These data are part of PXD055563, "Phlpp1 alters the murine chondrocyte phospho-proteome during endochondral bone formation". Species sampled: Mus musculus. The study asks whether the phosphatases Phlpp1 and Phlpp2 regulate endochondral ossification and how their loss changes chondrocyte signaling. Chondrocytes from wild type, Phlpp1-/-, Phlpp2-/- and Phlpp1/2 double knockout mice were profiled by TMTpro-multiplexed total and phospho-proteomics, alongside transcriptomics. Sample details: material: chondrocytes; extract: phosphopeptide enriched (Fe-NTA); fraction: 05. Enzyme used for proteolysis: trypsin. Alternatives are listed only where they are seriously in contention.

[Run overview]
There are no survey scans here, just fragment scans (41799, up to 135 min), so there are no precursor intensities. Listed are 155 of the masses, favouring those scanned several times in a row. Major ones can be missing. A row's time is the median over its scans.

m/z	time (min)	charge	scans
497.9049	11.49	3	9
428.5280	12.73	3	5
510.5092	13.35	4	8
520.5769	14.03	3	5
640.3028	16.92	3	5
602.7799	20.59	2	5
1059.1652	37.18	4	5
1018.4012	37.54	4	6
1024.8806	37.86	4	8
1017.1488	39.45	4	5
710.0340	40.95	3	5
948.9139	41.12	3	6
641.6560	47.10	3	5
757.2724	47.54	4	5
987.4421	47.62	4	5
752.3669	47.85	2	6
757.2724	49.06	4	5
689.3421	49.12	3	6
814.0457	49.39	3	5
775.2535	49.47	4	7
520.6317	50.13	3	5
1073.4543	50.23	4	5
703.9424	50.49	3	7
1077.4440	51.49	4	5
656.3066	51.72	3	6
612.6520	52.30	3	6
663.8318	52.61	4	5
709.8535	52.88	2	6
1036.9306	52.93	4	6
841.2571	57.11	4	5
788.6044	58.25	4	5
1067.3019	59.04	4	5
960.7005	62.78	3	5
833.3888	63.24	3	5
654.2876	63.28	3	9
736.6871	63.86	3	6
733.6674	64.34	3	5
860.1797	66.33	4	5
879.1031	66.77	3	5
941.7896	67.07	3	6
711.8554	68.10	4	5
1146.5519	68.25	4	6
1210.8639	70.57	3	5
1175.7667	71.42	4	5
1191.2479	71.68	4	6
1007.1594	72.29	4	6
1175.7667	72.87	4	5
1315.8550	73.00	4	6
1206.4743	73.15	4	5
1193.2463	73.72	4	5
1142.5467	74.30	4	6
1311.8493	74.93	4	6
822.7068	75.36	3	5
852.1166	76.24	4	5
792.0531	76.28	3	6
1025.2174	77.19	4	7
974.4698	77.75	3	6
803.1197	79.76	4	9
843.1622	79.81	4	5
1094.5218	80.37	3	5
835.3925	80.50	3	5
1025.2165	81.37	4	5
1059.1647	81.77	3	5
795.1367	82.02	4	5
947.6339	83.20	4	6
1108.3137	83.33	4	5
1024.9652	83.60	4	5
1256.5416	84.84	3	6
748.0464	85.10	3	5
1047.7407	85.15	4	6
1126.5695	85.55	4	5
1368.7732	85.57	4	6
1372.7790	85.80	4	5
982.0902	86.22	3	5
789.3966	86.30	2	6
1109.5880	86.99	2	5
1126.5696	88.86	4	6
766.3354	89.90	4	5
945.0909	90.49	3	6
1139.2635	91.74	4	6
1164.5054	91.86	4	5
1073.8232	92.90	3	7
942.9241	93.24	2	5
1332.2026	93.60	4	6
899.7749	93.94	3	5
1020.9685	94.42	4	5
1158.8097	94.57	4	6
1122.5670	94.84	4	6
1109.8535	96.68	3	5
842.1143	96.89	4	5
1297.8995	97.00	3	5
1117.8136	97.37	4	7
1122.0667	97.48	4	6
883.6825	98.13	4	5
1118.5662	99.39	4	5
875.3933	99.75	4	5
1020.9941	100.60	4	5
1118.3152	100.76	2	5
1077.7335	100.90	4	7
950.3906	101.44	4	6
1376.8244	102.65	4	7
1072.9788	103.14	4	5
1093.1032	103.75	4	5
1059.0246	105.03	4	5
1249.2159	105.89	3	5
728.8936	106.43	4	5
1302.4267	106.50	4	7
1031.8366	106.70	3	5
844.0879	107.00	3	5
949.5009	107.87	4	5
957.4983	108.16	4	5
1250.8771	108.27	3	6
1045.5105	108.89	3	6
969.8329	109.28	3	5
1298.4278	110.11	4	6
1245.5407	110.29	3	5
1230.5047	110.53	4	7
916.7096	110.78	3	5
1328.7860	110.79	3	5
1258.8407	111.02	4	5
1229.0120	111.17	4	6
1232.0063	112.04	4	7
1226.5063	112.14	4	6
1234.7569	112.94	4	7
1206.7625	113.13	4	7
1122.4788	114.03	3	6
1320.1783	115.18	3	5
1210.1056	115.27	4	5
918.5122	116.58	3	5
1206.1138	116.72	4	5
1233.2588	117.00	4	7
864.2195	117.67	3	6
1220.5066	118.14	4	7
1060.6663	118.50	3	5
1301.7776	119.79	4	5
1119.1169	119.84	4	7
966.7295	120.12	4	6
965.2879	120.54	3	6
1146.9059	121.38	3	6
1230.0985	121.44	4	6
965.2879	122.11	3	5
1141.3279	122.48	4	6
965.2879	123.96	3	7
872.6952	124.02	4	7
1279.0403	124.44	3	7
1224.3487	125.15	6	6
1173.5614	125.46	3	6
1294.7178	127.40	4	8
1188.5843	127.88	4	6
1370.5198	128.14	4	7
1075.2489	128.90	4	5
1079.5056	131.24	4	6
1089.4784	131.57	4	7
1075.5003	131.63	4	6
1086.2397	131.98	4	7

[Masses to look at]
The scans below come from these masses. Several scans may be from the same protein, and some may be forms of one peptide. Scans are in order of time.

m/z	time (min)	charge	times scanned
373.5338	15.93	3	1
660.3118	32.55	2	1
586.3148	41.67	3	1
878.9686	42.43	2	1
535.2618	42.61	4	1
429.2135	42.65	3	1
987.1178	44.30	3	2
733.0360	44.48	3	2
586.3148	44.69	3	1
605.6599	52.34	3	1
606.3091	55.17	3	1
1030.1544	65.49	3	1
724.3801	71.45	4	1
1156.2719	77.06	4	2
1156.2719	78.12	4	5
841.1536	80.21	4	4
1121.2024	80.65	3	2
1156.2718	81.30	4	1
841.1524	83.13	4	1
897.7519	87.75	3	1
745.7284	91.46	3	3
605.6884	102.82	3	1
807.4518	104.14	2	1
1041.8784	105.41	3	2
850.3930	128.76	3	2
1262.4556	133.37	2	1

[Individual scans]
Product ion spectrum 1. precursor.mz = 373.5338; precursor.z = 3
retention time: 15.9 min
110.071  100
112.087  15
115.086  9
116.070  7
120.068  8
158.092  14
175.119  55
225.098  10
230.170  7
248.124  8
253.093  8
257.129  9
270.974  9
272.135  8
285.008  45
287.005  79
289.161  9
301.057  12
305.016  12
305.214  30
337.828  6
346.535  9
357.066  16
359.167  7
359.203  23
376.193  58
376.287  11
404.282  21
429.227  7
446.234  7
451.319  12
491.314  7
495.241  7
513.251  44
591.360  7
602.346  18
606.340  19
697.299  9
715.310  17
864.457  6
Fragment ions: 110.071 = imm H; 112.087 = imm R-NH3; 158.092 = y1-NH3+; 175.119 = y1+; 225.098 = internal HS; 248.124 = y4-H2O++; 253.093 = internal DH; 257.129 = y4++; 272.135 = y2-NH3+; 289.161 = y2+; 305.214 = intact tag; 359.167 = y3-NH3+; 376.193 = y3+; 376.287 = a1+; 404.282 = b1+; 491.314 = b2+; 495.241 = y4-H2O+; 513.251 = y4+; 606.340 = b3+; 697.299 = y6-H2O+; 715.310 = y6+
Candidates, best first:
#1 [TMTpro]-VSDHSNR (secure)
Source protein: Protein transport protein Sec31A (Sec31a, Q3UPL0)

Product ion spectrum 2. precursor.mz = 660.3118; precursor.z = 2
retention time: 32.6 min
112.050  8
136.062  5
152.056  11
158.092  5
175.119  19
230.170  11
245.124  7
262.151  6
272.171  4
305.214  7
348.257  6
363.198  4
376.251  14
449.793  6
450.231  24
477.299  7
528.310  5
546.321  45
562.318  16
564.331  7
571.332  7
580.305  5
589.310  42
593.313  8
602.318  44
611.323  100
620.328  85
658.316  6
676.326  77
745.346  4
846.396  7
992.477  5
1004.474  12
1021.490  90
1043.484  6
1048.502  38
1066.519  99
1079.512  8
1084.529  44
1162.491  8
Fragment ions: 158.092 = y1-NH3+; 175.119 = y1+; 245.124 = y2-NH3+; 262.151 = y2+; 305.214 = intact tag; 348.257 = a1+; 363.198 = y3+; 376.251 = b1+; 450.231 = y4+; 477.299 = b2+; 546.321 = b3-H3PO4+; 611.323 = p-H3PO4++; 658.316 = y6-H2O+; 676.326 = y6+; 745.346 = y7-H3PO4+; 846.396 = y8-H3PO4+
Candidates, best first:
#1 [TMTpro]-ATS[Phospho]PESTSR (secure)
Source protein: Formin-binding protein 4 (Fnbp4, Q6ZQ03)

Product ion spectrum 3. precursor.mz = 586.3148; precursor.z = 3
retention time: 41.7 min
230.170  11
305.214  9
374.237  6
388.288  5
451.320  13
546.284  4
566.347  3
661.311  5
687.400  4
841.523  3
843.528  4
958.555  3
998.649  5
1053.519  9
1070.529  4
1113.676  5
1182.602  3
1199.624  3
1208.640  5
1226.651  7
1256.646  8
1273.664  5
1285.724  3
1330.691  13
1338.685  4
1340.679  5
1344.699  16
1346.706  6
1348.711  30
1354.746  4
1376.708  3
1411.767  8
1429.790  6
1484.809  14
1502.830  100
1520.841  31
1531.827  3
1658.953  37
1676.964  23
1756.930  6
Fragment ions: 305.214 = intact tag; 451.320 = y1+; 546.284 = b3-H3PO4+; 566.347 = y2+; 661.311 = b4-H3PO4+; 998.649 = y3+; 1113.676 = y4+; 1208.640 = b6-H3PO4+; 1285.724 = y6+; 1756.930 = p+
Candidates, best first:
#1 [TMTpro]-S[Phospho]GDDK[TMTpro]DK[TMTpro] (probable)
Source protein: Cell division cycle and apoptosis regulator protein 1 (Ccar1, Q8CH18)

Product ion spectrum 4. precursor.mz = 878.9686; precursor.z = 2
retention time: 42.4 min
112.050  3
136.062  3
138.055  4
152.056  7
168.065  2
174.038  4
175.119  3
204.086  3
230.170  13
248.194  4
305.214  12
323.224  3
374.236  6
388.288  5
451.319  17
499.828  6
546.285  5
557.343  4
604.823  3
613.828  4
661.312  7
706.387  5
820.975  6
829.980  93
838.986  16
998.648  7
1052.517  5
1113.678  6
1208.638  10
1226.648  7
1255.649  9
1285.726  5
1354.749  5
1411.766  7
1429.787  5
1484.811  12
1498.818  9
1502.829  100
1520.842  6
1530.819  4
The same neutral mass as scan 3, in a different charge state. The peaks in common include scan 3's y1+, y3+, y4+ and y6+.
Fragment ions: 305.214 = intact tag; 451.319 = y1+; 546.285 = b3-H3PO4+; 557.343 = y4++; 604.823 = b6-H3PO4++; 661.312 = b4-H3PO4+; 829.980 = p-H3PO4++; 998.648 = y3+; 1113.678 = y4+; 1208.638 = b6-H3PO4+; 1285.726 = y6+
Candidates, best first:
#1 [TMTpro]-S[Phospho]GDDK[TMTpro]DK[TMTpro] (secure)
Source protein: Cell division cycle and apoptosis regulator protein 1 (Ccar1, Q8CH18)

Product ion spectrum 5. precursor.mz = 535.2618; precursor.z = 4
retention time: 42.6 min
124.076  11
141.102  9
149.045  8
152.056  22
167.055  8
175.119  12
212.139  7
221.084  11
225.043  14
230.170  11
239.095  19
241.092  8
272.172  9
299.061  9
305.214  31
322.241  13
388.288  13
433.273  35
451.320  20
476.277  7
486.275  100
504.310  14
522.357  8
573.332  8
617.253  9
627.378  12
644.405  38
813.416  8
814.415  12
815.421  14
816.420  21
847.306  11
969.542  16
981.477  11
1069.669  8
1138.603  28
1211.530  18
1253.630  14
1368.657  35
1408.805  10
Fragment ions: 305.214 = intact tag; 433.273 = b1+; 504.310 = b2+; 522.357 = y2+; 573.332 = b3-H3PO4+; 1138.603 = y7+; 1253.630 = y8+; 1368.657 = y9+
Candidates, best first:
#1 [TMTpro]-QAS[Phospho]VDDSREEDK[TMTpro]A (secure)
Source protein: Protein phosphatase Slingshot homolog 3 (Ssh3, Q8K330)

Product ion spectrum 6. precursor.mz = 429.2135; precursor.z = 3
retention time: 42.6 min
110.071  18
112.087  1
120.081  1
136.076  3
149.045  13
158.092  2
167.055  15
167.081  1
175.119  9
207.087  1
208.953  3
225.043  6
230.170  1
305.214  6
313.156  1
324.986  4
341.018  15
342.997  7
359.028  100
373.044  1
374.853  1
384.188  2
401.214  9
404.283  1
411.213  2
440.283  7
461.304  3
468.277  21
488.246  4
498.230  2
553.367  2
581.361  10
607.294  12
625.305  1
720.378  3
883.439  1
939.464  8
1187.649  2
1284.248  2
Fragment ions: 110.071 = imm H; 112.087 = imm R-NH3; 136.076 = imm Y; 158.092 = y1-NH3+; 175.119 = y1+; 305.214 = intact tag; 384.188 = y3-NH3+; 401.214 = y3+; 440.283 = a1+; 468.277 = b1+; 553.367 = a2+; 581.361 = b2+; 607.294 = y5-H3PO4+; 720.378 = y6-H3PO4+
Candidates, best first:
#1 [TMTpro]-YLHS[Phospho]PER (secure)
Source protein: Histone acetyltransferase KAT6B (Kat6b, Q8BRB7)

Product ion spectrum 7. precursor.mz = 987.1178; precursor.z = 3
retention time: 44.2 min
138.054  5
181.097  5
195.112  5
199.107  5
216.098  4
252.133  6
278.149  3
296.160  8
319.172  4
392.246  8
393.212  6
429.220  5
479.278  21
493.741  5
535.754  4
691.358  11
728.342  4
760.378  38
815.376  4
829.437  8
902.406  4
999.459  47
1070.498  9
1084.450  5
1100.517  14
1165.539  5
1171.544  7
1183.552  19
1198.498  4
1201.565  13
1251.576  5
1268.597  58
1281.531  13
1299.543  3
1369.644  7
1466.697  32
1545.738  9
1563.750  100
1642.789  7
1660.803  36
Fragment ions: 181.097 = internal TP-H2O; 195.112 = internal PP; 199.107 = internal TP; 216.098 = internal NT; 278.149 = internal TPP-H2O; 296.160 = internal TPP; 319.172 = y3+; 392.246 = b1+; 393.212 = internal TPPP; 479.278 = b2+; 535.754 = y11++; 691.358 = b4+; 728.342 = y7+; 760.378 = b5-H3PO4+; 815.376 = y8+; 902.406 = y9+; 999.459 = y10+; 1070.498 = y11+; 1084.450 = b7+; 1100.517 = b8-H3PO4+; 1171.544 = y12+; 1198.498 = b8+; 1201.565 = b9-H3PO4+; 1251.576 = y13-NH3+; 1268.597 = y13+; 1281.531 = b9-H2O+; 1299.543 = b9+; 1369.644 = y14+; 1466.697 = y15+; 1545.738 = y16-H2O+; 1563.750 = y16+; 1642.789 = y17-H2O+; 1660.803 = y17+
Candidates, best first:
#1 [TMTpro]-SSPDS[Phospho]PENTPPPTPTAPSSGSQHSGR (secure)
Source protein: SPT3, SAGA and STAGA complex component (Supt3, B0QZW4)

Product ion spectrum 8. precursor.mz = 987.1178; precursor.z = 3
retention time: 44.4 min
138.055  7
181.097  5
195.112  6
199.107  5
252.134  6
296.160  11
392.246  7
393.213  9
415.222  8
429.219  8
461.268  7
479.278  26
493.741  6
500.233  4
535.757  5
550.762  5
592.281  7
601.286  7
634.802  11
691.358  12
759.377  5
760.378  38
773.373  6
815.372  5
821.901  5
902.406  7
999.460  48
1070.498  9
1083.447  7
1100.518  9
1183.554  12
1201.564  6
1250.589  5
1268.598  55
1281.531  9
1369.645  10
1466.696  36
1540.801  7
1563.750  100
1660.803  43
Same precursor as scan 7 and at about the same time. Shared peaks include that scan's y10+, y11+, y11++, y13+, y14+, y15+, y16+ and y17+.
Fragment ions: 181.097 = internal TP-H2O; 195.112 = internal PP; 199.107 = internal TP; 296.160 = internal TPP; 392.246 = b1+; 393.213 = internal TPPP; 461.268 = b2-H2O+; 479.278 = b2+; 500.233 = y10++; 535.757 = y11++; 634.802 = y13++; 691.358 = b4+; 760.378 = b5-H3PO4+; 773.373 = y16-H2O++; 815.372 = y8+; 821.901 = y17-H2O++; 902.406 = y9+; 999.460 = y10+; 1070.498 = y11+; 1100.518 = b8-H3PO4+; 1201.564 = b9-H3PO4+; 1250.589 = y13-H2O+; 1268.598 = y13+; 1281.531 = b9-H2O+; 1369.645 = y14+; 1466.696 = y15+; 1563.750 = y16+; 1660.803 = y17+
Candidates, best first:
#1 [TMTpro]-SSPDS[Phospho]PENTPPPTPTAPSSGSQHSGR (secure)
Source protein: SPT3, SAGA and STAGA complex component (Supt3, B0QZW4)

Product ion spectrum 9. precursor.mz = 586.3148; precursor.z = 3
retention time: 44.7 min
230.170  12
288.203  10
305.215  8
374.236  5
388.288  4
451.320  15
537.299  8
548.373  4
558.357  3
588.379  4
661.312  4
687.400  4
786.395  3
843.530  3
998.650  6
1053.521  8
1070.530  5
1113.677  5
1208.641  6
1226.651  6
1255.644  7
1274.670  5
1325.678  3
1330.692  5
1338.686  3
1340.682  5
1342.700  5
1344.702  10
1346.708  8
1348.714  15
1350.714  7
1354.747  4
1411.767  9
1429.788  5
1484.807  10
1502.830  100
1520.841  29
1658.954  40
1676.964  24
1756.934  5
Same precursor as scan 3, but 3 min later. Shared peaks include scan 3's y1+, y3+ and y4+.
Fragment ions: 305.215 = intact tag; 451.320 = y1+; 661.312 = b4-H3PO4+; 998.650 = y3+; 1113.677 = y4+; 1208.641 = b6-H3PO4+; 1756.934 = p+
Candidates, best first:
#1 [TMTpro]-S[Phospho]GDDK[TMTpro]DK[TMTpro] (probable)
Source protein: Cell division cycle and apoptosis regulator protein 1 (Ccar1, Q8CH18)

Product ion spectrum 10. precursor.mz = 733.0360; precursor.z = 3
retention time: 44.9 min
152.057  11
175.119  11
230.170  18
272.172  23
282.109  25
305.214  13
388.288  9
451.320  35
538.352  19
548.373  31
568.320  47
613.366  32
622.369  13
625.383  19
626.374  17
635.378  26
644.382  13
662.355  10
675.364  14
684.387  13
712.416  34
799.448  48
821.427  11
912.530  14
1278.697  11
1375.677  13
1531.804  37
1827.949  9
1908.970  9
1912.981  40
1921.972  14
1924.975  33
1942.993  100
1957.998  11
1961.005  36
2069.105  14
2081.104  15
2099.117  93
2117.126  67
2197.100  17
Fragment ions: 175.119 = y1+; 272.172 = y2+; 305.214 = intact tag; 568.320 = y5+; 821.427 = y8-H3PO4+; 1278.697 = b9+; 1531.804 = b12-H3PO4+; 1827.949 = b15-H3PO4+; 1924.975 = b16-H3PO4+; 2197.100 = p+
Candidates, best first:
#1 [TMTpro]-TQLSTSAERPSS[Phospho]PAQPR (favoured)
#2 [TMTpro]-TQLSTSAERPS[Phospho]SPAQPR (outside chance)
Source protein: MRN complex-interacting protein (Mrnip, Q9D1F5)

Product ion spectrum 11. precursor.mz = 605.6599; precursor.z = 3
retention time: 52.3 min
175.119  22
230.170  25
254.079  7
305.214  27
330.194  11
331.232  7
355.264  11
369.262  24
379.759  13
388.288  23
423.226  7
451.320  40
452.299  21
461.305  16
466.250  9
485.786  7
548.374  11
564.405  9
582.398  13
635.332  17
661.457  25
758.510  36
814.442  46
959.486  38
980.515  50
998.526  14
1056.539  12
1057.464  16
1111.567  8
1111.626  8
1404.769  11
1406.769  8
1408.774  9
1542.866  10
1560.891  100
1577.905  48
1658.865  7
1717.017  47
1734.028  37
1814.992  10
Fragment ions: 305.214 = intact tag; 330.194 = b3-H3PO4++; 331.232 = y3++; 379.759 = y4++; 423.226 = b5-H3PO4++; 451.320 = y1+; 564.405 = y2+; 661.457 = y3+; 758.510 = y4+; 959.486 = b6-H3PO4+; 1056.539 = b7-H3PO4+; 1057.464 = b6+
Candidates, best first:
#1 [TMTpro]-RES[Phospho]GENPPLK[TMTpro] (secure)
Source protein: Chromosome-associated kinesin KIF4 (Kif4, P33174)

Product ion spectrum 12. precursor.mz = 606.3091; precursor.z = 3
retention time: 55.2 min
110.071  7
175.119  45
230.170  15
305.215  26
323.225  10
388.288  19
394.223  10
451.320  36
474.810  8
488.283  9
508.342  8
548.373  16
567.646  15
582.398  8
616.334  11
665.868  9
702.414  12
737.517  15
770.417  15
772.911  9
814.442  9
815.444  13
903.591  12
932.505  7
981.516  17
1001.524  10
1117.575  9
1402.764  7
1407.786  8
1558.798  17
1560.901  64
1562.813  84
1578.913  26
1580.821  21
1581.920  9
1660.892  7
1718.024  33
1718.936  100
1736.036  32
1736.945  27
Fragment ions: 175.119 = y1+; 305.215 = intact tag; 394.223 = b4-H3PO4++; 488.283 = y4+; 616.334 = b8-H3PO4++; 665.868 = b9-H3PO4++; 702.414 = y6+; 772.911 = b11-H3PO4++; 814.442 = y7-NH3+; 932.505 = y8+; 1001.524 = y9-H3PO4+
Candidates, best first:
#1 [TMTpro]-RQES[Phospho]TETLVVDR (secure)
Source protein: TRAF3-interacting protein 1 (Traf3ip1, Q149C2)

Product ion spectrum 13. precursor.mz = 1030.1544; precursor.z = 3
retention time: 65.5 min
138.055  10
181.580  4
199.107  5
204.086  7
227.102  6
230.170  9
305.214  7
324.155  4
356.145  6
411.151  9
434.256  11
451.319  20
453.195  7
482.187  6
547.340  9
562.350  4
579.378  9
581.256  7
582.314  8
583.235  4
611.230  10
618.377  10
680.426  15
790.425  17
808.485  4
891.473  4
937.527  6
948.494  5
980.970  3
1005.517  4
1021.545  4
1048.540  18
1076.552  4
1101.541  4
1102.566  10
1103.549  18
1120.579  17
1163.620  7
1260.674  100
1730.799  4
Fragment ions: 199.107 = internal PE-CO; 227.102 = internal PE; 305.214 = intact tag; 324.155 = internal EPP; 356.145 = internal PEE; 434.256 = b1+; 451.319 = y1+; 453.195 = internal EPPE; 547.340 = b2+; 562.350 = y2-NH3+; 579.378 = y2+; 581.256 = internal PPEEQ; 582.314 = y7++; 618.377 = b3+; 680.426 = y3+; 790.425 = b5+; 808.485 = y4+; 891.473 = b6+; 937.527 = y5+; 948.494 = b7+; 1102.566 = b9-H2O+; 1120.579 = b9+; 1163.620 = y7+; 1260.674 = y8+; 1730.799 = b15-H3PO4+
Candidates, best first:
#1 [TMTpro]-ELAGDTGTAPES[Phospho]DAEPPEEQTQK[TMTpro] (secure)
Source protein: Histone acetyltransferase KAT6B (Kat6b, Q8BRB7)

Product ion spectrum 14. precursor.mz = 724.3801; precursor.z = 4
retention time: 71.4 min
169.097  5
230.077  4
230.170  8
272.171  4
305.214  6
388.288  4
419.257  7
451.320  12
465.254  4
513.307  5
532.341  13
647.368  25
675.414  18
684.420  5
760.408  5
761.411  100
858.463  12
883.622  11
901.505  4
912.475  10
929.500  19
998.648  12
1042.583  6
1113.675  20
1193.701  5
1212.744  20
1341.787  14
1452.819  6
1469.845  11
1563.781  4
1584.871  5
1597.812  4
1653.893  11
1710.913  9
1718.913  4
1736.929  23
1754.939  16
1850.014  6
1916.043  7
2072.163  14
Fragment ions: 169.097 = internal PA; 230.077 = internal DN; 305.214 = intact tag; 419.257 = b2+; 451.320 = y1+; 532.341 = b3+; 647.368 = b4+; 761.411 = b5+; 858.463 = b6+; 883.622 = y2+; 901.505 = a7+; 912.475 = b7-NH3+; 929.500 = b7+; 998.648 = y3+; 1042.583 = b8+; 1113.675 = y4+; 1212.744 = y5+; 1341.787 = y6+; 1452.819 = y7-NH3+; 1469.845 = y7+; 1584.871 = y8+; 1653.893 = y9-H3PO4+; 1754.939 = y10-H3PO4+
Candidates, best first:
#1 [TMTpro]-GGIDNPAITS[Phospho]DQEVDDK[TMTpro]K[TMTpro] (probable)
#2 [TMTpro]-GGIDNPAIT[Phospho]SDQEVDDK[TMTpro]K[TMTpro] (outside chance)
Source protein: Rho GTPase-activating protein 5 (Arhgap5, P97393)

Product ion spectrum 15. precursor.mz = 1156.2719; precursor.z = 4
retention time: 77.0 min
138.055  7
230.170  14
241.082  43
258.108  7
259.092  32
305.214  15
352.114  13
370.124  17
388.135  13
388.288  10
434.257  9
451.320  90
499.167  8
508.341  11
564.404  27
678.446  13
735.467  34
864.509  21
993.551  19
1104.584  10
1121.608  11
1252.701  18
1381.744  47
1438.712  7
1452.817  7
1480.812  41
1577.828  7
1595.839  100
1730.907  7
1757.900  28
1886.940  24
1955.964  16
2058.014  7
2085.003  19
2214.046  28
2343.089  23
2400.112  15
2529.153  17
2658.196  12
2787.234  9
Fragment ions: 241.082 = internal EE-H2O; 258.108 = internal QE; 259.092 = internal EE; 305.214 = intact tag; 370.124 = internal EEE-H2O; 388.135 = internal EEE; 434.257 = b1+; 451.320 = y1+; 564.404 = y2+; 678.446 = y3+; 735.467 = y4+; 864.509 = y5+; 993.551 = y6+; 1104.584 = y7-NH3+; 1121.608 = y7+; 1252.701 = b5+; 1381.744 = b6+; 1452.817 = a7+; 1480.812 = b7+; 1577.828 = b8-H2O+; 1595.839 = b8+
Candidates, best first:
#1 [TMTpro]-EK[TMTpro]QEEEVDYES[Phospho]EEEGEEEEEEEVQEEGNIK[TMTpro] (probable)
Source protein: DNA-directed RNA polymerase I subunit RPA1 (Polr1a, O35134)

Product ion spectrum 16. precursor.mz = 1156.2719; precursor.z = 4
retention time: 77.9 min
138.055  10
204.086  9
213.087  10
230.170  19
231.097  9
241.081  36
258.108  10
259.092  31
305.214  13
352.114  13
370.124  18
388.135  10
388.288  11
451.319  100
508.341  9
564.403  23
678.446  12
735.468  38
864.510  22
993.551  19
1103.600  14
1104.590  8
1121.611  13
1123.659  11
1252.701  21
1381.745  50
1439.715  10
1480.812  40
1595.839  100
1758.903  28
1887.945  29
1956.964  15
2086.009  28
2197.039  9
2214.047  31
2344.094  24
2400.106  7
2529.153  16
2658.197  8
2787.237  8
The same precursor as scan 15. Recurring here: that scan's b8+, y1+, y2+, y3+, y4+, y5+, y6+ and y7+.
Fragment ions: 231.097 = internal EE-CO; 241.081 = internal EE-H2O; 258.108 = internal QE; 259.092 = internal EE; 305.214 = intact tag; 370.124 = internal EEE-H2O; 388.135 = internal EEE; 451.319 = y1+; 564.403 = y2+; 678.446 = y3+; 735.468 = y4+; 864.510 = y5+; 993.551 = y6+; 1103.600 = y7-H2O+; 1104.590 = y7-NH3+; 1121.611 = y7+; 1123.659 = b4+; 1252.701 = b5+; 1381.745 = b6+; 1480.812 = b7+; 1595.839 = b8+; 1758.903 = b9+; 1887.945 = b10+; 1956.964 = b11-H3PO4+; 2086.009 = b12-H3PO4+; 2344.094 = b14-H3PO4+
Candidates, best first:
#1 [TMTpro]-EK[TMTpro]QEEEVDYES[Phospho]EEEGEEEEEEEVQEEGNIK[TMTpro] (secure)
Source protein: DNA-directed RNA polymerase I subunit RPA1 (Polr1a, O35134)

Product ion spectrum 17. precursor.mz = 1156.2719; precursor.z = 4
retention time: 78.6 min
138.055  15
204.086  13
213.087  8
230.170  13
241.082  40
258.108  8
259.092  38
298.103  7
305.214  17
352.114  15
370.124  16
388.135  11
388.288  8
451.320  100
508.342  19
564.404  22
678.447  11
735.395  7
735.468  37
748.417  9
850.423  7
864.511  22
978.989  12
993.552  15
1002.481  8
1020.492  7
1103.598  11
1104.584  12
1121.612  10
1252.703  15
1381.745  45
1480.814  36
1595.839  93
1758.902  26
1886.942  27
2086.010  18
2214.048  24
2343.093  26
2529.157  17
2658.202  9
The same precursor as scan 15, but 2 min later. Shared peaks include scan 15's b8+, y1+, y2+, y3+, y4+, y5+, y6+ and y7+.
Fragment ions: 241.082 = internal EE-H2O; 258.108 = internal QE; 259.092 = internal EE; 305.214 = intact tag; 370.124 = internal EEE-H2O; 388.135 = internal EEE; 451.320 = y1+; 564.404 = y2+; 678.447 = y3+; 735.468 = y4+; 864.511 = y5+; 978.989 = b11-H3PO4++; 993.552 = y6+; 1103.598 = y7-H2O+; 1104.584 = y7-NH3+; 1121.612 = y7+; 1252.703 = b5+; 1381.745 = b6+; 1480.814 = b7+; 1595.839 = b8+; 1758.902 = b9+; 2086.010 = b12-H3PO4+
Candidates, best first:
#1 [TMTpro]-EK[TMTpro]QEEEVDYES[Phospho]EEEGEEEEEEEVQEEGNIK[TMTpro] (probable)
Source protein: DNA-directed RNA polymerase I subunit RPA1 (Polr1a, O35134)

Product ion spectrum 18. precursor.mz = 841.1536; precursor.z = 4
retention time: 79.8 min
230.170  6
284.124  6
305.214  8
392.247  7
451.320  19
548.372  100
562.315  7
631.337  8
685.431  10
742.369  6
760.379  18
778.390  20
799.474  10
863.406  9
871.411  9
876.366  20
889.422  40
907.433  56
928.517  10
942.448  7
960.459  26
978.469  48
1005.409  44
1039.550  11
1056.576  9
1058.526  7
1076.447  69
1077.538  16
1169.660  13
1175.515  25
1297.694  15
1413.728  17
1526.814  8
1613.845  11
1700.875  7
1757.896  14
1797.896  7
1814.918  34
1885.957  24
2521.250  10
Fragment ions: 305.214 = intact tag; 392.247 = b1+; 451.320 = y1+; 548.372 = y2+; 562.315 = b3-H3PO4+; 685.431 = y3+; 778.390 = b5-H3PO4+; 799.474 = y4+; 876.366 = b5+; 907.433 = b6-H3PO4+; 928.517 = y5+; 978.469 = b7-H3PO4+; 1005.409 = b6+; 1039.550 = y6-NH3+; 1056.576 = y6+; 1058.526 = y17++; 1076.447 = b7+; 1077.538 = b8-H3PO4+; 1169.660 = y7+; 1175.515 = b8+; 1413.728 = y9+; 1526.814 = y10+; 1613.845 = y11+; 1700.875 = y12+; 1757.896 = y13+; 1797.896 = y14-NH3+; 1814.918 = y14+; 1885.957 = y15+
Candidates, best first:
#1 [TMTpro]-STS[Phospho]SEEAVATEAGGSSLDELQENHPK[TMTpro] (uncertain)
#2 [TMTpro]-ST[Phospho]SSEEAVATEAGGSSLDELQENHPK[TMTpro] (outside chance)
#3 [TMTpro]-STSS[Phospho]EEAVATEAGGSSLDELQENHPK[TMTpro] (outside chance)
Source protein: Unconventional prefoldin RPB5 interactor (Uri1, Q3TLD5)

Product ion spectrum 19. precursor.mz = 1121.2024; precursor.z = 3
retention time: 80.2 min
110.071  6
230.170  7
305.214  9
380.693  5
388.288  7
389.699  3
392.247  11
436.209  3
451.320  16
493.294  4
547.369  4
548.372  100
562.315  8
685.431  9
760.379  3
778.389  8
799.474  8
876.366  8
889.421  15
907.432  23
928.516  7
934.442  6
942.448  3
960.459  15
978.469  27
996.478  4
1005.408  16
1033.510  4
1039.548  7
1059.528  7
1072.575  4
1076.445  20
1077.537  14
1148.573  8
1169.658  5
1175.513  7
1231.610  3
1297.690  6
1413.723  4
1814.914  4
Fragment ions: 110.071 = imm H; 305.214 = intact tag; 392.247 = b1+; 451.320 = y1+; 493.294 = b2+; 548.372 = y2+; 562.315 = b3-H3PO4+; 685.431 = y3+; 778.389 = b5-H3PO4+; 799.474 = y4+; 876.366 = b5+; 907.432 = b6-H3PO4+; 928.516 = y5+; 978.469 = b7-H3PO4+; 1005.408 = b6+; 1039.548 = y6-NH3+; 1076.445 = b7+; 1077.537 = b8-H3PO4+; 1148.573 = b9-H3PO4+; 1169.658 = y7+; 1175.513 = b8+; 1413.723 = y9+; 1814.914 = y14+
Candidates, best first:
#1 [TMTpro]-STS[Phospho]SEEAVATEAGGSSLDELQENHPK[TMTpro] (probable)
#2 [TMTpro]-STSS[Phospho]EEAVATEAGGSSLDELQENHPK[TMTpro] (outside chance)
Source protein: Unconventional prefoldin RPB5 interactor (Uri1, Q3TLD5)

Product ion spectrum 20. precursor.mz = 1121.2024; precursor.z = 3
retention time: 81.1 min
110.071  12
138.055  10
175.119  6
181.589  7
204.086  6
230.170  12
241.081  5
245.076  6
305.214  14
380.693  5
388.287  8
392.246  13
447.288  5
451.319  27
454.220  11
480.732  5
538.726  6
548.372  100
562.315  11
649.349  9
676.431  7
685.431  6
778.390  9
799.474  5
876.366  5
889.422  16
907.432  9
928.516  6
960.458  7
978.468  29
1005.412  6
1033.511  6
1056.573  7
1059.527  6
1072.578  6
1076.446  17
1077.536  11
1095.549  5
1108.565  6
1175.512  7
Same precursor as scan 19. Shared peaks include scan 19's b6+, b7+, b8+, y1+, y2+, y3+, y4+ and y5+.
Fragment ions: 110.071 = imm H; 245.076 = internal DE; 305.214 = intact tag; 392.246 = b1+; 451.319 = y1+; 548.372 = y2+; 562.315 = b3-H3PO4+; 649.349 = b4-H3PO4+; 685.431 = y3+; 778.390 = b5-H3PO4+; 799.474 = y4+; 876.366 = b5+; 907.432 = b6-H3PO4+; 928.516 = y5+; 978.468 = b7-H3PO4+; 1005.412 = b6+; 1056.573 = y6+; 1076.446 = b7+; 1077.536 = b8-H3PO4+; 1175.512 = b8+
Candidates, best first:
#1 [TMTpro]-STS[Phospho]SEEAVATEAGGSSLDELQENHPK[TMTpro] (uncertain)
#2 [TMTpro]-STSS[Phospho]EEAVATEAGGSSLDELQENHPK[TMTpro] (outside chance)
#3 [TMTpro]-ST[Phospho]SSEEAVATEAGGSSLDELQENHPK[TMTpro] (outside chance)
Source protein: Unconventional prefoldin RPB5 interactor (Uri1, Q3TLD5)

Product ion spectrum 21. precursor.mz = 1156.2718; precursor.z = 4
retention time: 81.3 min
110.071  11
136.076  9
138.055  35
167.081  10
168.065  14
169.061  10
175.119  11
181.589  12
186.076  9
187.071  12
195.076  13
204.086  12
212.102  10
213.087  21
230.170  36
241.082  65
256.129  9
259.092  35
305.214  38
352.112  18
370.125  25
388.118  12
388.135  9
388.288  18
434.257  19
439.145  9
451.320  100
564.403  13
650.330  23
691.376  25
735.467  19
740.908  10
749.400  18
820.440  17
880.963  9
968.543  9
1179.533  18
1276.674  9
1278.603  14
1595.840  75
Fragment ions: 136.076 = imm Y; 305.214 = intact tag; 370.125 = internal EEE-H2O; 388.135 = internal EEE; 434.257 = b1+; 451.320 = y1+; 564.403 = y2+; 691.376 = b6++; 735.467 = y4+; 740.908 = b7++; 1595.840 = b8+
Candidates, best first:
#1 [TMTpro]-EK[TMTpro]QEEEVDYES[Phospho]EEEGEEEEEEEVQEEGNIK[TMTpro] (uncertain)
#2 [TMTpro]-EK[TMTpro]QEEEVDY[Phospho]ESEEEGEEEEEEEVQEEGNIK[TMTpro] (outside chance)
Source protein: DNA-directed RNA polymerase I subunit RPA1 (Polr1a, O35134), if the peptide is right

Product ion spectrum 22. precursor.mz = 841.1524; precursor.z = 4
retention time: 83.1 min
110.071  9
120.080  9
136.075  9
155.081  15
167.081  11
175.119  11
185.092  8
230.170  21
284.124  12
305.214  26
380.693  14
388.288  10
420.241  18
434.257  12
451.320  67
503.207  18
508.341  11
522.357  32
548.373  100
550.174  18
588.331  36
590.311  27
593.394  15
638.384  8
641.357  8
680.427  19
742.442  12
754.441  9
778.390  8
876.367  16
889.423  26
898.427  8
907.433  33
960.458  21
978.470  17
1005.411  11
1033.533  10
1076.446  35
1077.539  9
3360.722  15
Fragment ions: 110.071 = imm H; 305.214 = intact tag; 451.320 = y1+; 548.373 = y2+; 778.390 = b5-H3PO4+; 876.367 = b5+; 907.433 = b6-H3PO4+; 978.470 = b7-H3PO4+; 1005.411 = b6+; 1076.446 = b7+; 1077.539 = b8-H3PO4+
Candidates, best first:
#1 [TMTpro]-STS[Phospho]SEEAVATEAGGSSLDELQENHPK[TMTpro] (outside chance)
#2 [TMTpro]-S[Phospho]TSSEEAVATEAGGSSLDELQENHPK[TMTpro] (outside chance)
#3 [TMTpro]-ST[Phospho]SSEEAVATEAGGSSLDELQENHPK[TMTpro] (outside chance)
#4 [TMTpro]-STSS[Phospho]EEAVATEAGGSSLDELQENHPK[TMTpro] (outside chance)
Source protein: Unconventional prefoldin RPB5 interactor (Uri1, Q3TLD5), if the peptide is right

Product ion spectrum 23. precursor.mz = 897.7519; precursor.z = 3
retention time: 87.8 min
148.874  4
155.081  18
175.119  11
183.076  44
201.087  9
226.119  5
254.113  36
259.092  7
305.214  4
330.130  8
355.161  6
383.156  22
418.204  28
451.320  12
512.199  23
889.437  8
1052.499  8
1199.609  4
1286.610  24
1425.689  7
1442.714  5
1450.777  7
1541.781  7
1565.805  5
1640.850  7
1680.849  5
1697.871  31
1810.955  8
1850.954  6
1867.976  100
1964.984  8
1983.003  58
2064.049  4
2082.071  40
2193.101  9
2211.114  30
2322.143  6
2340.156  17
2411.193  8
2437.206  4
Fragment ions: 175.119 = y1+; 183.076 = b2-H3PO4+; 201.087 = internal AE; 254.113 = b3-H3PO4+; 259.092 = internal EE; 330.130 = internal AEE; 383.156 = b4-H3PO4+; 418.204 = y3+; 512.199 = b5-H3PO4+; 889.437 = y8+; 1052.499 = y9+; 1286.610 = y11+; 1425.689 = y12-NH3+; 1442.714 = y12+; 1541.781 = y13+; 1640.850 = y14+; 1680.849 = y15-NH3+; 1697.871 = y15+; 1810.955 = y16+; 1850.954 = y17-NH3+; 1867.976 = y17+; 1964.984 = y18-H2O+; 1983.003 = y18+; 2064.049 = y19-H2O+; 2082.071 = y19+; 2193.101 = y20-H2O+; 2211.114 = y20+; 2322.143 = y21-H2O+; 2340.156 = y21+; 2411.193 = y22+
Candidates, best first:
#1 [Acetyl]-S[Phospho]AAEEVDGLGVVRPHYGSVLDNER (secure)
Source protein: Ras GTPase-activating-like protein IQGAP1 (Iqgap1, Q9JKF1)

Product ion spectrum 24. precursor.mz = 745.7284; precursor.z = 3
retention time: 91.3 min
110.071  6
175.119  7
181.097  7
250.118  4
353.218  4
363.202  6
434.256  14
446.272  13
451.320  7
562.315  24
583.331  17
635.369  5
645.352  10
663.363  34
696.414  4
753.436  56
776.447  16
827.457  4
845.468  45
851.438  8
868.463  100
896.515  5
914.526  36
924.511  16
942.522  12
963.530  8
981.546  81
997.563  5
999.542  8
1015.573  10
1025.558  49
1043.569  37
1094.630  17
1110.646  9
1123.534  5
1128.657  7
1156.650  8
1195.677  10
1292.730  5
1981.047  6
Fragment ions: 110.071 = imm H; 175.119 = y1+; 434.256 = b1+; 446.272 = y4+; 562.315 = b2+; 583.331 = y5+; 635.369 = a3+; 645.352 = b3-H2O+; 663.363 = b3+; 696.414 = y6+; 753.436 = y7+; 776.447 = b4+; 845.468 = b5-H2O+; 851.438 = y8-NH3+; 868.463 = y8+; 942.522 = b6-H2O+; 963.530 = y9-H2O+; 981.546 = y9+; 1043.569 = b7-H3PO4+; 1094.630 = y10+; 1123.534 = b7-H2O+; 1156.650 = b8-H3PO4+
Candidates, best first:
#1 [TMTpro]-EQTLSPT[Phospho]IIN[Deamidated]GLHSIAR (probable)
Source protein: Protein transport protein Sec31A (Sec31a, Q3UPL0)

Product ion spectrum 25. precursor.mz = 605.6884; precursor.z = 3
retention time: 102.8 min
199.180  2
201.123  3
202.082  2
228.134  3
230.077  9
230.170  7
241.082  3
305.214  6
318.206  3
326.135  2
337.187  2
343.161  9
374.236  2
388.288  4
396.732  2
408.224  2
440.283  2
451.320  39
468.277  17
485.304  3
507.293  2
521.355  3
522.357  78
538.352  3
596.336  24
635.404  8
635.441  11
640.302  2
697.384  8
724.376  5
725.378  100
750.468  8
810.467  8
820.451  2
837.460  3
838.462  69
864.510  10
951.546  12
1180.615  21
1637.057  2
Fragment ions: 202.082 = internal ND-CO; 228.134 = internal IN; 230.077 = internal ND; 305.214 = intact tag; 343.161 = internal IND; 440.283 = a1+; 451.320 = y1+; 468.277 = b1+; 522.357 = y2+; 596.336 = b2+; 635.441 = y3+; 697.384 = a3+; 725.378 = b3+; 750.468 = y4+; 810.467 = a4+; 820.451 = b4-H2O+; 838.462 = b4+; 864.510 = y5+; 951.546 = b5+; 1180.615 = b7+
Candidates, best first:
#1 [TMTpro]-YQELINDIAK[TMTpro] (secure)
Source protein: Ras GTPase-activating-like protein IQGAP1 (Iqgap1, Q9JKF1)

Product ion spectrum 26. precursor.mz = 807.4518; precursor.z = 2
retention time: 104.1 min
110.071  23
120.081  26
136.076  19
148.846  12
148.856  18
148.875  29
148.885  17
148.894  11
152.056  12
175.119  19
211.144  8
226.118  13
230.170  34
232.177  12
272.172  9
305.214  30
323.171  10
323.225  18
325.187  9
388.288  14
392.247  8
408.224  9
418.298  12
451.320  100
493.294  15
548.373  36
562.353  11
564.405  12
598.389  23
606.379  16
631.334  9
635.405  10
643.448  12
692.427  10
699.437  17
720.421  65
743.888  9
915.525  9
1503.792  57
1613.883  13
Fragment ions: none made
Candidates, best first: no reliable match

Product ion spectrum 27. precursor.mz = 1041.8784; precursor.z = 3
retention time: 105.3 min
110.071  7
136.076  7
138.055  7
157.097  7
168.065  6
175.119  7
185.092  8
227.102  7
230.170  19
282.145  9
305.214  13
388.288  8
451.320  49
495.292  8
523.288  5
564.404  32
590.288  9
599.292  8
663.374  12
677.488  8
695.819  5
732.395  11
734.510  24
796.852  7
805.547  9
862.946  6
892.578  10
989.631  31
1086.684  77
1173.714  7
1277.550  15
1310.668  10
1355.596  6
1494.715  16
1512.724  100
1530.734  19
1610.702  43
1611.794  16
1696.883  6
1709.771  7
Fragment ions: 136.076 = imm Y; 157.097 = internal SP-CO; 185.092 = internal SP; 282.145 = internal SPP; 305.214 = intact tag; 451.320 = y1+; 523.288 = internal PPSAGL; 564.404 = y2+; 599.292 = b9-H3PO4++; 663.374 = b3+; 677.488 = y3+; 695.819 = b10-H2O++; 732.395 = b4-H3PO4+; 734.510 = y4+; 796.852 = b12-H2O++; 805.547 = y5+; 862.946 = b14-H3PO4++; 892.578 = y6+; 989.631 = y7+; 1086.684 = y8+; 1173.714 = y9+; 1277.550 = b9-H2O+; 1310.668 = b10-H3PO4+; 1512.724 = b12-H3PO4+; 1610.702 = b12+; 1611.794 = b13-H3PO4+; 1709.771 = b13+
Candidates, best first:
#1 [TMTpro]-RSDS[Phospho]SGGYTLSDVIQSPPSAGLLK[TMTpro] (uncertain)
#2 [TMTpro]-RSDSS[Phospho]GGYTLSDVIQSPPSAGLLK[TMTpro] (uncertain)
#3 [TMTpro]-RSDSSGGYT[Phospho]LSDVIQSPPSAGLLK[TMTpro] (outside chance)
Source protein: Inhibitor of Bruton tyrosine kinase (Ibtk, Q6ZPR6)

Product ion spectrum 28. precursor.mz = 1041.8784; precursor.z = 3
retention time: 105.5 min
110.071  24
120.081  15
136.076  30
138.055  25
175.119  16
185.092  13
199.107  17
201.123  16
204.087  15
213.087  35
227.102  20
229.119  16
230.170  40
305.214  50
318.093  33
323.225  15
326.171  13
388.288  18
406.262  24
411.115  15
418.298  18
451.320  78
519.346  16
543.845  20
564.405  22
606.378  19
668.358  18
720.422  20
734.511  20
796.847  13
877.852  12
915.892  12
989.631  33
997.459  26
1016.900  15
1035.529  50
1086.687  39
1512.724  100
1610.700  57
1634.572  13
Fragment ions: 136.076 = imm Y; 305.214 = intact tag; 451.320 = y1+; 543.845 = y8++; 564.405 = y2+; 734.511 = y4+; 989.631 = y7+; 1086.687 = y8+; 1512.724 = b12-H2O+
Candidates, best first:
#1 [TMTpro]-RSDSSGGYTLSDVIQS[Phospho]PPSAGLLK[TMTpro] (outside chance)
#2 [TMTpro]-RSDSSGGY[Phospho]TLSDVIQSPPSAGLLK[TMTpro] (outside chance)
#3 [TMTpro]-RSDSS[Phospho]GGYTLSDVIQSPPSAGLLK[TMTpro] (outside chance)
#4 [TMTpro]-RSDSSGGYT[Phospho]LSDVIQSPPSAGLLK[TMTpro] (outside chance)
Source protein: Inhibitor of Bruton tyrosine kinase (Ibtk, Q6ZPR6), if the peptide is right

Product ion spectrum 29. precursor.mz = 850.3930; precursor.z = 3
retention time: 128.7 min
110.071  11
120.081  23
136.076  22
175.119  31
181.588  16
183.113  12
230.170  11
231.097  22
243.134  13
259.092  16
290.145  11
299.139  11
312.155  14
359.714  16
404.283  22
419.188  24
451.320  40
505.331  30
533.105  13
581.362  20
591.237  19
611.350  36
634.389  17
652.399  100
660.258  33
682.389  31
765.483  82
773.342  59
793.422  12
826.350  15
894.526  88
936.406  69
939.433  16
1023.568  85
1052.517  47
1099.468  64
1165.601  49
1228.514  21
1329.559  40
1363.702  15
Fragment ions: 120.081 = imm F; 136.076 = imm Y; 175.119 = y1+; 231.097 = internal TE; 243.134 = internal LE; 259.092 = internal EE; 290.145 = y2+; 404.283 = b1+; 419.188 = y3+; 505.331 = b2+; 591.237 = y5+; 634.389 = b3-H2O+; 652.399 = b3+; 660.258 = y6-H3PO4+; 765.483 = b4+; 773.342 = y7-H3PO4+; 894.526 = b5+; 936.406 = y8-H3PO4+; 1023.568 = b6+; 1099.468 = y9-H3PO4+; 1228.514 = y10-H3PO4+; 1329.559 = y11-H3PO4+
Candidates, best first:
#1 [TMTpro]-VTFLEEVTEYYIS[Phospho]GDEDR (secure)
Source protein: Protein phosphatase 1 regulatory subunit 15B (Ppp1r15b, Q8BFW3)

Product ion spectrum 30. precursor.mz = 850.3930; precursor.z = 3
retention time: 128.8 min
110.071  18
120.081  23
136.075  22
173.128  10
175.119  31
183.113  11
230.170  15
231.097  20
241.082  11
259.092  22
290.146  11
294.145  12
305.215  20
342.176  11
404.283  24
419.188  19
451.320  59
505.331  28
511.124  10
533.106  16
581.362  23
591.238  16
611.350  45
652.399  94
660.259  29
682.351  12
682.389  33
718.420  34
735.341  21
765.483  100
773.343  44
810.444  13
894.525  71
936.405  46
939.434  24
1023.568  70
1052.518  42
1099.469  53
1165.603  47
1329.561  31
Same precursor as scan 29 and at about the same time. Shared peaks include scan 29's b3+, b4+, b5+, b6+, y1+, y2+, y3+ and y5+.
Fragment ions: 120.081 = imm F; 136.075 = imm Y; 175.119 = y1+; 231.097 = internal TE; 241.082 = internal EE-H2O; 259.092 = internal EE; 290.146 = y2+; 305.215 = intact tag; 404.283 = b1+; 419.188 = y3+; 505.331 = b2+; 591.238 = y5+; 652.399 = b3+; 660.259 = y6-H3PO4+; 765.483 = b4+; 773.343 = y7-H3PO4+; 894.525 = b5+; 936.405 = y8-H3PO4+; 1023.568 = b6+; 1099.469 = y9-H3PO4+; 1329.561 = y11-H3PO4+
Candidates, best first:
#1 [TMTpro]-VTFLEEVTEYYIS[Phospho]GDEDR (secure)
Source protein: Protein phosphatase 1 regulatory subunit 15B (Ppp1r15b, Q8BFW3)

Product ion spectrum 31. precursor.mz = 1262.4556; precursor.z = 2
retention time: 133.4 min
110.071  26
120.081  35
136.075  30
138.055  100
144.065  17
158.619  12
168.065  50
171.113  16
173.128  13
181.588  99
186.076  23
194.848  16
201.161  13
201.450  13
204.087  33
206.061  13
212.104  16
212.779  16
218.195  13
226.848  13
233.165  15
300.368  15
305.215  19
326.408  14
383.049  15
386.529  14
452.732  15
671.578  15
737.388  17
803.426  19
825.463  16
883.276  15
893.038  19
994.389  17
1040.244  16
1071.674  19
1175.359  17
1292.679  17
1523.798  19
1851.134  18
Fragment ions: none made
Candidates, best first: unidentified

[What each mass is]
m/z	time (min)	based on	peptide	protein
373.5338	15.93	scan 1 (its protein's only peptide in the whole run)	[TMTpro]-VSDHSNR	Sec31a (rests on one peptide)
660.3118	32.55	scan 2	[TMTpro]-ATS[Phospho]PESTSR	Fnbp4
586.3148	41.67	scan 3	[TMTpro]-S[Phospho]GDDK[TMTpro]DK[TMTpro]	Ccar1
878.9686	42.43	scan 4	[TMTpro]-S[Phospho]GDDK[TMTpro]DK[TMTpro]	Ccar1
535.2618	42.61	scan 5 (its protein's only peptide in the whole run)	[TMTpro]-QAS[Phospho]VDDSREEDK[TMTpro]A	Ssh3 (rests on one peptide)
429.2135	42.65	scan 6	[TMTpro]-YLHS[Phospho]PER	Kat6b
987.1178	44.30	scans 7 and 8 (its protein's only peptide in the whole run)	[TMTpro]-SSPDS[Phospho]PENTPPPTPTAPSSGSQHSGR	Supt3 (rests on one peptide)
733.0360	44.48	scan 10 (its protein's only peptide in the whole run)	[TMTpro]-TQLSTSAERPSS[Phospho]PAQPR (site uncertain)	Mrnip (rests on one peptide)
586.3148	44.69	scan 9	[TMTpro]-S[Phospho]GDDK[TMTpro]DK[TMTpro]	Ccar1
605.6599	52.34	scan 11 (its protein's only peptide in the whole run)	[TMTpro]-RES[Phospho]GENPPLK[TMTpro]	Kif4 (rests on one peptide)
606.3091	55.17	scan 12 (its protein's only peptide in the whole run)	[TMTpro]-RQES[Phospho]TETLVVDR	Traf3ip1 (rests on one peptide)
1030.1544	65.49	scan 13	[TMTpro]-ELAGDTGTAPES[Phospho]DAEPPEEQTQK[TMTpro]	Kat6b
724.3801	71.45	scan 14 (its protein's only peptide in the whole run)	[TMTpro]-GGIDNPAITS[Phospho]DQEVDDK[TMTpro]K[TMTpro] (site uncertain)	Arhgap5 (rests on one peptide)
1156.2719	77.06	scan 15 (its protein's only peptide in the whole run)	[TMTpro]-EK[TMTpro]QEEEVDYES[Phospho]EEEGEEEEEEEVQEEGNIK[TMTpro]	Polr1a (rests on one peptide)
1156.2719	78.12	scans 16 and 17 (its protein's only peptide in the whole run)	[TMTpro]-EK[TMTpro]QEEEVDYES[Phospho]EEEGEEEEEEEVQEEGNIK[TMTpro]	Polr1a (rests on one peptide)
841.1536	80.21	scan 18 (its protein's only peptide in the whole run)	[TMTpro]-STS[Phospho]SEEAVATEAGGSSLDELQENHPK[TMTpro] (site uncertain)	Uri1 (rests on one peptide)
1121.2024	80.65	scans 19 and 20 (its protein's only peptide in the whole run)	[TMTpro]-STS[Phospho]SEEAVATEAGGSSLDELQENHPK[TMTpro] (site uncertain)	Uri1 (rests on one peptide)
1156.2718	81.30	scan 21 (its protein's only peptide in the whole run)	[TMTpro]-EK[TMTpro]QEEEVDYES[Phospho]EEEGEEEEEEEVQEEGNIK[TMTpro] (only a guess)	Polr1a, if the peptide is right (rests on one peptide)
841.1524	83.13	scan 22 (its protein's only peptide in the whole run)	[TMTpro]-STS[Phospho]SEEAVATEAGGSSLDELQENHPK[TMTpro] (only a guess)	Uri1, if the peptide is right (rests on one peptide)
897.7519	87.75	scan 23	[Acetyl]-S[Phospho]AAEEVDGLGVVRPHYGSVLDNER	Iqgap1
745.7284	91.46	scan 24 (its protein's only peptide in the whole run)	[TMTpro]-EQTLSPT[Phospho]IIN[Deamidated]GLHSIAR	Sec31a (rests on one peptide)
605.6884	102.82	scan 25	[TMTpro]-YQELINDIAK[TMTpro]	Iqgap1
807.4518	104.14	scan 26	unassigned	-
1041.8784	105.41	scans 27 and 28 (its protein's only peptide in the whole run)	[TMTpro]-RSDS[Phospho]SGGYTLSDVIQSPPSAGLLK[TMTpro] (site uncertain)	Ibtk (rests on one peptide)
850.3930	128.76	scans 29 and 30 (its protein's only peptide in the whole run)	[TMTpro]-VTFLEEVTEYYIS[Phospho]GDEDR	Ppp1r15b (rests on one peptide)
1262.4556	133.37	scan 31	unassigned	-

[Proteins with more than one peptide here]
- Scans 1 and 24: 2 peptides of Protein transport protein Sec31A (Sec31a, Q3UPL0). These scans cover residues 207-213 and 1169-1185 of its 1230 residues.
- Scans 6 and 13: 2 peptides of Histone acetyltransferase KAT6B (Kat6b, Q8BRB7). These scans cover residues 863-869 and 1291-1313 of its 1872 residues.
- Scans 23 and 25: 2 peptides of Ras GTPase-activating-like protein IQGAP1 (Iqgap1, Q9JKF1). These scans cover residues 2-25 and 1478-1487 of its 1657 residues.